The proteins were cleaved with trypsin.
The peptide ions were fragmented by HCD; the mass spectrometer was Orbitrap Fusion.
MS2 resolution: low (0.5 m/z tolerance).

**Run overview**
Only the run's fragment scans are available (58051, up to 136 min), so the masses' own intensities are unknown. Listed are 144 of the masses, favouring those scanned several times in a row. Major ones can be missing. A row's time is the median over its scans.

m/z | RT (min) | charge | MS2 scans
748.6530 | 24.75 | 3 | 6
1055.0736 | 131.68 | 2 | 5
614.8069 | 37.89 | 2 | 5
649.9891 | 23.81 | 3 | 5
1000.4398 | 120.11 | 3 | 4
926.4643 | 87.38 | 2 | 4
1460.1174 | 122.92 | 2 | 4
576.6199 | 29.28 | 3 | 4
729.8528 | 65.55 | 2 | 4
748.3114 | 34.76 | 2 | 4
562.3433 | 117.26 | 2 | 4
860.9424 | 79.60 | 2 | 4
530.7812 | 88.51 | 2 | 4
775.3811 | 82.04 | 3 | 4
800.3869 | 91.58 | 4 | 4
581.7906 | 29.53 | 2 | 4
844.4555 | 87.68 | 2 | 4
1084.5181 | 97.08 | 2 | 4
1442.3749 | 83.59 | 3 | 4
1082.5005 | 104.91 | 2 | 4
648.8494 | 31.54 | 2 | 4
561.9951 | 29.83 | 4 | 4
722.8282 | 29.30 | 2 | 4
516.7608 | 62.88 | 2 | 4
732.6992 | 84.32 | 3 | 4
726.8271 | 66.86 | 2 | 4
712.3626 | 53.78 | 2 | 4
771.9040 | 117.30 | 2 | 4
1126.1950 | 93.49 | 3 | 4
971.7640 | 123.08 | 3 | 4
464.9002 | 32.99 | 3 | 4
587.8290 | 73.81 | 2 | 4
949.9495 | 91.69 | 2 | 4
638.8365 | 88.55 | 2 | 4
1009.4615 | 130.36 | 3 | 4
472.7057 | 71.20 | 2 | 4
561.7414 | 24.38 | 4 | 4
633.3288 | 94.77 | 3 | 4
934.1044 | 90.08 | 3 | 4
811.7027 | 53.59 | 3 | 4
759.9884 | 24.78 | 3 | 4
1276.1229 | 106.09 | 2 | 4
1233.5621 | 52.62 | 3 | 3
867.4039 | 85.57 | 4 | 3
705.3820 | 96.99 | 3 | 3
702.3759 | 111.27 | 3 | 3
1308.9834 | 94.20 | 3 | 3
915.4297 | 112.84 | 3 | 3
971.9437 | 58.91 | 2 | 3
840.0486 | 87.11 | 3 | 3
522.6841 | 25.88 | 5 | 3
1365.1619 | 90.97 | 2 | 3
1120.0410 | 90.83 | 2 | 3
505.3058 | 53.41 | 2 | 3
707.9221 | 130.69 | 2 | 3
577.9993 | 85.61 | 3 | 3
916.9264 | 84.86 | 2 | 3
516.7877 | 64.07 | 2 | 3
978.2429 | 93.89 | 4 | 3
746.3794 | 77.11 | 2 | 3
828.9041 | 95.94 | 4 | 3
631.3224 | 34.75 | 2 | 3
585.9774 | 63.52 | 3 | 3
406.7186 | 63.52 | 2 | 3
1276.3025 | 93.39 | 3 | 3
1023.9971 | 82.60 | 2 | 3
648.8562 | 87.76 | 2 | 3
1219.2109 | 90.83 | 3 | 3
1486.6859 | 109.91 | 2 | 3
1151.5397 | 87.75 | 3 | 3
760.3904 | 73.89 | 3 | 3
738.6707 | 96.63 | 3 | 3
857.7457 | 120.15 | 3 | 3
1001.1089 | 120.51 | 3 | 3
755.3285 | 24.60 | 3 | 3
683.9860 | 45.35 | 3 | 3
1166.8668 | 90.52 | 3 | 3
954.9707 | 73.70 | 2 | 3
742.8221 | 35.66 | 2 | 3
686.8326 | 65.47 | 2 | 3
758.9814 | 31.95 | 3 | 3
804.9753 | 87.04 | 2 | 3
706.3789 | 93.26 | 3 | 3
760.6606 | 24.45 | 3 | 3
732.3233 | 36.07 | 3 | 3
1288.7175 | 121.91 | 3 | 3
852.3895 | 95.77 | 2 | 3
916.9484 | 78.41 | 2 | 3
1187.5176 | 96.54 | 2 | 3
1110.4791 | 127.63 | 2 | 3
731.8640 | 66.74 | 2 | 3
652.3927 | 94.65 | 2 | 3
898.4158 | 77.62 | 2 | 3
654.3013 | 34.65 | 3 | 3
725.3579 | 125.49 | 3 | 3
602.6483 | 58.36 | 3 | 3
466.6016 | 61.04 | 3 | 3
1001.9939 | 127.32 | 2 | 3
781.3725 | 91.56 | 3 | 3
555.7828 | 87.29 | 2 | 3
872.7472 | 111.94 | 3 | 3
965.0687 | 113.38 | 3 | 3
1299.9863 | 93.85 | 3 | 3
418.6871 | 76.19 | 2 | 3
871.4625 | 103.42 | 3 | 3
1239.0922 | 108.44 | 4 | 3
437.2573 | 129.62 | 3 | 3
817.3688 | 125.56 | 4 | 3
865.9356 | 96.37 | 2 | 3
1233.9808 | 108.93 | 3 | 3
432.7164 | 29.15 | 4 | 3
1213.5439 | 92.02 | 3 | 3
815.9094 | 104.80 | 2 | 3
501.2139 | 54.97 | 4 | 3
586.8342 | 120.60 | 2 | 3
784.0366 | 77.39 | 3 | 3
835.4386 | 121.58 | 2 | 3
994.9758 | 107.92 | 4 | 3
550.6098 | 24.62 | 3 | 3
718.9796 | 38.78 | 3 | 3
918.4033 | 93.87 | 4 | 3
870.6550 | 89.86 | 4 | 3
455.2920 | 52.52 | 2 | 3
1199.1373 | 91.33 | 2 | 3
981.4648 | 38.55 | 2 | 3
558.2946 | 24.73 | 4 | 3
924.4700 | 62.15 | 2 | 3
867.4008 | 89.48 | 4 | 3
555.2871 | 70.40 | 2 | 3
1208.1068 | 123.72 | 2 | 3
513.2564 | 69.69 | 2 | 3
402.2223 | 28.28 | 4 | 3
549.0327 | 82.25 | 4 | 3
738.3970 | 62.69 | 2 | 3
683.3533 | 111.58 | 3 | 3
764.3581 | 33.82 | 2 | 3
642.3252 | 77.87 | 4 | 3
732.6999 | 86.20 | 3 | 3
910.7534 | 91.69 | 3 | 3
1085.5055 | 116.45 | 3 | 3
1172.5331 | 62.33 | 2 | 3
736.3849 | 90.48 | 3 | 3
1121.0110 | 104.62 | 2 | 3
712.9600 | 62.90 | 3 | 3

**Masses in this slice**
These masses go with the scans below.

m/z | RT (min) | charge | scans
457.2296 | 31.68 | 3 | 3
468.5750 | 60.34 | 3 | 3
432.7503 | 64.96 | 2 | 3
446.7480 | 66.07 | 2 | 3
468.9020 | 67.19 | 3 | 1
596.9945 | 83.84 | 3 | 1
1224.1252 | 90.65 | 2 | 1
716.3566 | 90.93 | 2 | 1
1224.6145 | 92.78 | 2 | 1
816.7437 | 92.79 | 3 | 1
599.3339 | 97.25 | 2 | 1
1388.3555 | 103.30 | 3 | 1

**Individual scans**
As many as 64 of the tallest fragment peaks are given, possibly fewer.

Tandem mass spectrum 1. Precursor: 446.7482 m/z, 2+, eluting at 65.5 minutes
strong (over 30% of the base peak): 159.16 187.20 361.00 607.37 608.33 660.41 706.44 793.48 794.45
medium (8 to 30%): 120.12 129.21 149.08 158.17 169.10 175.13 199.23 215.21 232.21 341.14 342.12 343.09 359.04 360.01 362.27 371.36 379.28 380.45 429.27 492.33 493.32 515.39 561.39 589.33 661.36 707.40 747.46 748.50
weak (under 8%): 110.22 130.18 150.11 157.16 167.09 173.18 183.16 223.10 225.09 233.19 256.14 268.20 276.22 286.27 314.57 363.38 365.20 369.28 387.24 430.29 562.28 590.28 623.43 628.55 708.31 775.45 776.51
Top candidate: VSVS[Formyl]IFGR
Confidence in the match: 0.90
Close rivals: none in contention
Peak assignments: [(607.37, "y_5+"), (793.48, "y_7+"), (159.16, "a_2+"), (706.44, "y_6+"), (794.45, "y_7+ iso1"), (187.20, "b_2+"), (608.33, "y_5+ iso1"), (120.12, "imm. F"), (707.40, "y_6+ iso1"), (379.28, "y_3+"), (175.13, "y_1+"), (492.33, "y_4+"), (362.27, "y_3-NH3+"), (589.33, "y_5-H2O+"), (232.21, "y_2+"), (215.21, "y_2-NH3+"), (158.17, "y_1-NH3+"), (169.10, "b_2-H2O+"), (157.16, "y_1-H2O+"), (268.20, "b_3-H2O+"), (775.45, "y_7-H2O+"), (286.27, "b_3+")]

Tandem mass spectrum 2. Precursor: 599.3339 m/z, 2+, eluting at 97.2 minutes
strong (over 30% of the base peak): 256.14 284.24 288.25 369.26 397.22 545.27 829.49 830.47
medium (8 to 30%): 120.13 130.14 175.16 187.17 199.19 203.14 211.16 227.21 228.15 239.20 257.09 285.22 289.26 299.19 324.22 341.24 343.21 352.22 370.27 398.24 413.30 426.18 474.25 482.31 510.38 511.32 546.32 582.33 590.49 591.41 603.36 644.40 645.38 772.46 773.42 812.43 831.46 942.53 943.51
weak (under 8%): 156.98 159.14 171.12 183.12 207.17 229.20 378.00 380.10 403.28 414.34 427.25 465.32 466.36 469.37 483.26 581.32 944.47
Top candidate: [Formyl]-QVIGQVAADLR
Confidence in the match: 0.90
Close rivals: none in contention
Peak assignments: [(829.49, "y_8+"), (256.14, "b_2+"), (830.47, "y_8+ iso1"), (369.26, "b_3+"), (288.25, "y_2+"), (545.27, "y_5+"), (644.40, "y_6+"), (942.53, "y_9+"), (772.46, "y_7+"), (546.32, "y_5+ iso1"), (370.27, "b_3+ iso1"), (175.16, "y_1+"), (590.49, "parent-H2O++"), (474.25, "y_4+"), (341.24, "a_3+"), (352.22, "b_3-NH3+"), (426.18, "b_4+"), (239.20, "b_2-NH3+"), (812.43, "y_8-NH3+"), (773.42, "y_7+ iso1"), (156.98, "b_1+"), (403.28, "y_3+")]

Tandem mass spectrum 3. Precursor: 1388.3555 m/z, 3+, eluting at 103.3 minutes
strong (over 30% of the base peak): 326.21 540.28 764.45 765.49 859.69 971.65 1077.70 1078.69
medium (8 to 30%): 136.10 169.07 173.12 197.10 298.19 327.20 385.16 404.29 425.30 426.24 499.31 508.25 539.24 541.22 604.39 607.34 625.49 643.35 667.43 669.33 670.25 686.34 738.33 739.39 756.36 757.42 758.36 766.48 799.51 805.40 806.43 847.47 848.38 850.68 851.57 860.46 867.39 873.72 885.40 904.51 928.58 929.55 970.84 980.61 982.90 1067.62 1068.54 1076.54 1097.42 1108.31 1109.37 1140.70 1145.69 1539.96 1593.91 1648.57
Top candidate: SIPVEVDESEPYPSQLLKPIPEYSPEEESEPPAPNIR isolated at M+1
Confidence in the match: 0.60
Close rivals: none in contention
Peak assignments: [(764.45, "y_7+"), (765.49, "y_7+ iso1"), (499.31, "y_4+"), (136.10, "imm. Y"), (667.43, "y_6+"), (173.12, "a_2+"), (1109.37, "y_10+"), (298.19, "b_3+"), (508.25, "b_5-H2O+"), (385.16, "y_3-NH3+"), (625.49, "b_6+"), (607.34, "b_6-H2O+"), (980.61, "y_9+")]

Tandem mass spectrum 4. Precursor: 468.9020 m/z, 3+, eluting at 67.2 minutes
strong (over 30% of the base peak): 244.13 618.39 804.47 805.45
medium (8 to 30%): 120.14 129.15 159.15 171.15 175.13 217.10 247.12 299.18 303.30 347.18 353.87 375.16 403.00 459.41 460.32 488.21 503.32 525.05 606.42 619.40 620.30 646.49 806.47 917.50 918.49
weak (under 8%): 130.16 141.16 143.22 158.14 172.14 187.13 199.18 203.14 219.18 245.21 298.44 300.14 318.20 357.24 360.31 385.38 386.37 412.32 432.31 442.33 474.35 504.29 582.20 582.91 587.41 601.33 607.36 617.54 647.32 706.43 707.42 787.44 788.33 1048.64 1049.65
Top candidate: IGAN[Deamidated]MIWDAEKR
Confidence in the match: 0.95
Close rivals: none in contention
Peak assignments: [(804.47, "y_6+"), (805.45, "y_6+ iso1"), (618.39, "y_5+"), (917.50, "y_7+"), (503.32, "y_4+"), (459.41, "y_7++"), (646.49, "y_11++"), (303.30, "y_2+"), (159.15, "imm. W"), (918.49, "y_7+ iso1"), (171.15, "b_2+"), (175.13, "y_1+"), (619.40, "y_5+ iso1"), (403.00, "y_6++"), (488.21, "b_5+"), (525.05, "y_8++"), (504.29, "y_4+ iso1"), (432.31, "y_3+"), (143.22, "a_2+"), (158.14, "y_1-NH3+"), (357.24, "b_4+"), (787.44, "b_7+"), (1048.64, "y_8+")]

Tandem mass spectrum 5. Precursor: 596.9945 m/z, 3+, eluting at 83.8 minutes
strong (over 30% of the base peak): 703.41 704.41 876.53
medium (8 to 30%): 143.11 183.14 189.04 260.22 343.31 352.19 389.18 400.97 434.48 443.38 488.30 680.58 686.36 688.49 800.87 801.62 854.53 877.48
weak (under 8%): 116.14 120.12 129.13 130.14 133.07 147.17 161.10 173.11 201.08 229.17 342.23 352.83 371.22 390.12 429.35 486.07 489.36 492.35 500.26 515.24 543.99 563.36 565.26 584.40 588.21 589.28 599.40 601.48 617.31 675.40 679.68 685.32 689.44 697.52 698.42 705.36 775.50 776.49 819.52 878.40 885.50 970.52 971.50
Top candidate: STFRPNPIGMSLVELK
Confidence in the match: 0.99
Close rivals: none in contention
Peak assignments: [(703.41, "b_6+"), (876.53, "y_8+"), (704.41, "b_6+ iso1"), (877.48, "y_8+ iso1"), (400.97, "b_7++"), (389.18, "y_3+"), (688.49, "y_6+"), (488.30, "y_4+"), (352.19, "b_6++"), (260.22, "y_2+"), (686.36, "b_6-NH3+"), (189.04, "b_2+"), (800.87, "y_14++"), (161.10, "a_2+"), (492.35, "b_4+"), (129.13, "y_1-H2O+"), (120.12, "imm. F"), (970.52, "b_9+"), (601.48, "y_5+"), (819.52, "y_7+"), (589.28, "b_5+"), (147.17, "y_1+"), (489.36, "y_4+ iso1"), (675.40, "a_6+"), (689.44, "y_6+ iso1"), (543.99, "y_10++"), (971.50, "b_9+ iso1"), (584.40, "y_5-NH3+"), (390.12, "y_3+ iso1")]

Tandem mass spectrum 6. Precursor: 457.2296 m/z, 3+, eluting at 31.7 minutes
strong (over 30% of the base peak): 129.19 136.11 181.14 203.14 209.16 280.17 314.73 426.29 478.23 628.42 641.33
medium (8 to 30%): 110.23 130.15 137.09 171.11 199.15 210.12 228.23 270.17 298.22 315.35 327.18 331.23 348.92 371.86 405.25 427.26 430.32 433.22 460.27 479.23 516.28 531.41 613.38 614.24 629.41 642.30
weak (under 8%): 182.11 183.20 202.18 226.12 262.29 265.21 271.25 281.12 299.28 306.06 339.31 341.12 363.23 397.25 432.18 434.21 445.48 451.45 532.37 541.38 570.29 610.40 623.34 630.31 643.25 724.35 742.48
Top candidate: HAPGDYTPTVKPS
Confidence in the match: 0.99
Close rivals: none in contention
Peak assignments: [(136.11, "imm. Y"), (209.16, "b_2+"), (641.33, "b_6+"), (478.23, "b_5+"), (628.42, "y_6+"), (181.14, "a_2+"), (314.73, "y_6++"), (203.14, "y_2+"), (642.30, "b_6+ iso1"), (331.23, "y_3+"), (479.23, "b_5+ iso1"), (629.41, "y_6+ iso1"), (531.41, "y_5+"), (371.86, "b_7++"), (460.27, "b_5-H2O+"), (430.32, "y_4+"), (742.48, "b_7+"), (363.23, "b_4+"), (610.40, "y_6-H2O+"), (623.34, "b_6-H2O+"), (532.37, "y_5+ iso1"), (724.35, "b_7-H2O+")]

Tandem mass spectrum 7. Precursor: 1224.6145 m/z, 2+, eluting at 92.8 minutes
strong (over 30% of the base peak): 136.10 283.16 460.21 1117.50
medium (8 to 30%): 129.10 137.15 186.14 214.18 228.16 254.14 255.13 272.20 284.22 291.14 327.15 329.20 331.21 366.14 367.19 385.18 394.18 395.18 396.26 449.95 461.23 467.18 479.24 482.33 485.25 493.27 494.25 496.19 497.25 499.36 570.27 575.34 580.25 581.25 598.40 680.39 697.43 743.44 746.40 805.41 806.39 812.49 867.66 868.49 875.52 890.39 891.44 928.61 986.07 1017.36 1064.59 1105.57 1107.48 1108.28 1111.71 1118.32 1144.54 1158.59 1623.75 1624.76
Top candidate: GITINVVQPGPIDTDANPAN[Deamidated]GPMR
Confidence in the match: 0.85
Close rivals: none in contention
Peak assignments: [(460.21, "y_4+"), (812.49, "y_16++"), (743.44, "y_7+"), (1623.75, "y_16+"), (461.23, "y_4+ iso1"), (928.61, "y_9+"), (1624.76, "y_16+ iso1"), (598.40, "b_6+"), (575.34, "y_5+"), (1144.54, "y_11+"), (254.14, "b_3-H2O+"), (697.43, "b_7+"), (272.20, "b_3+"), (367.19, "b_4-H2O+"), (385.18, "b_4+ or y_3-H2O+"), (499.36, "b_5+"), (482.33, "b_5-NH3+"), (680.39, "b_7-NH3+")]

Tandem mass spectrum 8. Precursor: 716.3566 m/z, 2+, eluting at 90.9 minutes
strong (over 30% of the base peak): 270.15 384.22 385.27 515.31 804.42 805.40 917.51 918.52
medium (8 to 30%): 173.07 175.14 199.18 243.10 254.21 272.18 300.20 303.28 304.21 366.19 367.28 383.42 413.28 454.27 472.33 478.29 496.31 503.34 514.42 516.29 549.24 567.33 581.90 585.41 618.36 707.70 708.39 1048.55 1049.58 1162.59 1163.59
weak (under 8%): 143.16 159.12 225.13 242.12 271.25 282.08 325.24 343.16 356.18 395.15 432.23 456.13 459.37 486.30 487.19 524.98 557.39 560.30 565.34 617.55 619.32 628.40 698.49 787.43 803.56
Relative to scan 4, the neutral mass is about 27.01 Da heavier. Recurring here: scan 4's y_3+, y_4+, y_5+, y_6+, y_7+, y_7++, y_8+ and y_8++. Shifted by that mass: scan 4's b_4+ to 384.22, b_5+ to 515.31.
Top candidate: [Formyl]-IGANMIWDAEKR
Confidence in the match: 0.90
Close rivals: none in contention
Peak assignments: [(804.42, "y_6+"), (384.22, "b_4+"), (917.51, "y_7+"), (805.40, "y_6+ iso1"), (515.31, "b_5+"), (270.15, "b_3+"), (918.52, "y_7+ iso1"), (618.36, "y_5+"), (367.28, "b_4-NH3+"), (1048.55, "y_8+"), (199.18, "b_2+"), (503.34, "y_4+"), (707.70, "parent-H2O++"), (175.14, "y_1+"), (303.28, "y_2+"), (366.19, "b_4-H2O+"), (1049.58, "y_8+ iso1"), (1162.59, "y_9+"), (581.90, "y_9++"), (516.29, "b_5+ iso1"), (1163.59, "y_9+ iso1"), (628.40, "b_6+"), (459.37, "y_7++"), (619.32, "y_5+ iso1"), (524.98, "y_8++"), (159.12, "imm. W"), (432.23, "y_3+"), (486.30, "y_4-NH3+"), (242.12, "a_3+"), (617.55, "y_10++"), (356.18, "a_4+"), (787.43, "y_6-NH3+")]

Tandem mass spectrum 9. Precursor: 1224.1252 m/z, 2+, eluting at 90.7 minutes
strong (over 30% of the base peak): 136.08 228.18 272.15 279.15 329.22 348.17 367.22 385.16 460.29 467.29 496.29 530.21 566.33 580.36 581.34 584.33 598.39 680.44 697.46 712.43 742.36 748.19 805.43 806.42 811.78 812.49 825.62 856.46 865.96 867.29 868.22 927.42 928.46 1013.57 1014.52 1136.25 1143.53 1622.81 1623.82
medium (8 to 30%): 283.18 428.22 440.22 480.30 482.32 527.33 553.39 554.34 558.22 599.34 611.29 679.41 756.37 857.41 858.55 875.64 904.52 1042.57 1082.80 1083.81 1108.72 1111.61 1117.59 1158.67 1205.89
Against scan 7, this peptide measures about 0.98 Da lighter. Recurring here: scan 7's b_3+, b_6+, b_7+ and y_4+.
Top candidate: GITINVVQPGPIDTDANPANGPMR
Confidence in the match: 0.90
Close rivals: none in contention
Peak assignments: [(1623.82, "y_16+ iso1"), (1622.81, "y_16+"), (742.36, "y_7+"), (598.39, "b_6+"), (581.34, "b_6-NH3+"), (927.42, "y_9+"), (580.36, "b_6-H2O+"), (1143.53, "y_11+"), (272.15, "b_3+"), (697.46, "b_7+"), (385.16, "b_4+ or y_3-H2O+"), (680.44, "b_7-NH3+"), (928.46, "y_9+ iso1"), (367.22, "b_4-H2O+"), (460.29, "y_4+"), (825.62, "b_8+"), (856.46, "y_8+"), (904.52, "b_9-H2O+"), (482.32, "b_5-NH3+"), (1042.57, "y_10+"), (599.34, "b_6+ iso1"), (679.41, "b_7-H2O+")]

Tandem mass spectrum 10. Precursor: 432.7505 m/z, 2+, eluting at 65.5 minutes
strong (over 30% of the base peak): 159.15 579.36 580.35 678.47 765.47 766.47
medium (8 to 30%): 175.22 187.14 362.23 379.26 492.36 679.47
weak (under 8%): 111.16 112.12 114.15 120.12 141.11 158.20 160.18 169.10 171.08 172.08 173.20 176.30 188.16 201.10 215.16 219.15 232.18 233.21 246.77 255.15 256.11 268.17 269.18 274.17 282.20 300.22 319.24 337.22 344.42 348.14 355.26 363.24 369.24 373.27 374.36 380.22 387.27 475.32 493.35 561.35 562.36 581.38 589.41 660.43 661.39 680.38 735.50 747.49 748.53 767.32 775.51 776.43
Against scan 1, this peptide measures about 28.00 Da lighter. Recurring here: that scan's b_2+, y_1+, y_2+, y_3+ and y_4+. Moved by the same mass: scan 1's y_5+ to 579.36, y_6+ to 678.47, y_7+ to 765.47.
Top candidate: VSVSIFGR
Confidence in the match: 0.99
Close rivals: none in contention
Peak assignments: [(579.36, "y_5+"), (765.47, "y_7+"), (678.47, "y_6+"), (580.35, "y_5+ iso1"), (159.15, "a_2+"), (766.47, "y_7+ iso1"), (187.14, "b_2+"), (679.47, "y_6+ iso1"), (379.26, "y_3+"), (492.36, "y_4+"), (362.23, "y_3-NH3+"), (175.22, "y_1+"), (268.17, "b_3-H2O+"), (169.10, "b_2-H2O+"), (747.49, "y_7-H2O+"), (120.12, "imm. F"), (493.35, "y_4+ iso1"), (158.20, "y_1-NH3+"), (380.22, "y_3+ iso1"), (232.18, "y_2+"), (215.16, "y_2-NH3+"), (562.36, "y_5-NH3+"), (561.35, "y_5-H2O+"), (355.26, "b_4-H2O+"), (363.24, "y_3-NH3+ iso1")]

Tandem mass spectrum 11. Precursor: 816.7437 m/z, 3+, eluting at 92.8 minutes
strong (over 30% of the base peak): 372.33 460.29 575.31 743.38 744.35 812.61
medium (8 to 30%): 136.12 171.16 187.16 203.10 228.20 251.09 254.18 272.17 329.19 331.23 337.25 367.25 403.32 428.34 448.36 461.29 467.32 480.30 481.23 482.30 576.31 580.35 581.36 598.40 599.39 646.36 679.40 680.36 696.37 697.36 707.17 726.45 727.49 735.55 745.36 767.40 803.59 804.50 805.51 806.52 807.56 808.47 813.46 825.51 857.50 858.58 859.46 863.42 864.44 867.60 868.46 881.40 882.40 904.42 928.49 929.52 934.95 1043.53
The same neutral mass as scan 7, at another charge and at about the same time. Recurring here: that scan's b_3+, b_6+, y_4+, y_5+, y_7+, y_9+ and y_16++.
Top candidate: GITINVVQPGPIDTDANPAN[Deamidated]GPMR
Confidence in the match: 0.98
Close rivals: none in contention
Peak assignments: [(812.61, "y_16++"), (743.38, "y_7+"), (460.29, "y_4+"), (575.31, "y_5+"), (372.33, "y_7++"), (744.35, "y_7+ iso1"), (857.50, "y_8+"), (928.49, "y_9+"), (461.29, "y_4+ iso1"), (646.36, "y_6+"), (807.56, "b_8-H2O+"), (272.17, "b_3+"), (598.40, "b_6+"), (581.36, "b_6-NH3+"), (576.31, "y_5+ iso1"), (825.51, "b_8+"), (580.35, "b_6-H2O+"), (929.52, "y_9+ iso1"), (171.16, "b_2+"), (403.32, "y_3+"), (482.30, "b_5-NH3+"), (254.18, "b_3-H2O+"), (1043.53, "y_10+"), (367.25, "b_4-H2O+"), (735.55, "y_14++")]

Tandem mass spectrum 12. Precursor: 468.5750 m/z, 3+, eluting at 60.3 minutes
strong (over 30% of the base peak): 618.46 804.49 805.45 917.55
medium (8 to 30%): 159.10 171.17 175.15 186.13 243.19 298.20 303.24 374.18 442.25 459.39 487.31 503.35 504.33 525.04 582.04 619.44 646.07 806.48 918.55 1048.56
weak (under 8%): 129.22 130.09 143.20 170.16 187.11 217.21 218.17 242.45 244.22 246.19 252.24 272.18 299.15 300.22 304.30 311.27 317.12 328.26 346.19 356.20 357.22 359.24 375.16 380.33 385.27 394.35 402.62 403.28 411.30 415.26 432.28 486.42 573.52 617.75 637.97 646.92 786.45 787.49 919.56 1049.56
Compared with scan 4, the neutral mass is about 0.98 Da lighter. Shared peaks include that scan's y_4+, y_5+, y_6+, y_7+, y_7++, y_8+, y_8++ and y_11++.
Top candidate: IGANMIWDAEKR
Confidence in the match: 0.99
Close rivals: none in contention
Peak assignments: [(804.49, "y_6+"), (805.45, "y_6+ iso1"), (618.46, "y_5+"), (917.55, "y_7+"), (503.35, "y_4+"), (918.55, "y_7+ iso1"), (646.07, "y_11++"), (303.24, "y_2+"), (159.10, "imm. W"), (171.17, "b_2+"), (459.39, "y_7++"), (175.15, "y_1+"), (619.44, "y_5+ iso1"), (442.25, "b_8-H2O++"), (487.31, "b_5+"), (582.04, "y_9++"), (525.04, "y_8++"), (1048.56, "y_8+"), (504.33, "y_4+ iso1"), (1049.56, "y_8+ iso1"), (356.20, "b_4+"), (252.24, "y_4++"), (143.20, "a_2+"), (786.45, "b_7+"), (432.28, "y_3+"), (415.26, "y_3-NH3+"), (328.26, "a_4+")]

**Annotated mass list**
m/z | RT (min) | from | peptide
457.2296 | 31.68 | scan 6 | HAPGDYTPTVKPS
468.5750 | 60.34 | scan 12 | IGANMIWDAEKR
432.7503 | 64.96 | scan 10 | VSVSIFGR
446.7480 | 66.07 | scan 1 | VSVS[Formyl]IFGR
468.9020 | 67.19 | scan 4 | IGAN[Deamidated]MIWDAEKR
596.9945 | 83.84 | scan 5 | STFRPNPIGMSLVELK
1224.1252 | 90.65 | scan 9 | GITINVVQPGPIDTDANPANGPMR
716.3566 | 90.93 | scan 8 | [Formyl]-IGANMIWDAEKR
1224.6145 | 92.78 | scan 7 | GITINVVQPGPIDTDANPAN[Deamidated]GPMR
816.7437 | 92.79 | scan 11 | GITINVVQPGPIDTDANPAN[Deamidated]GPMR
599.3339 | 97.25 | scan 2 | [Formyl]-QVIGQVAADLR
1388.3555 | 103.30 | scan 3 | SIPVEVDESEPYPSQLLKPIPEYSPEEESEPPAPNIR isolated at M+1 (uncertain)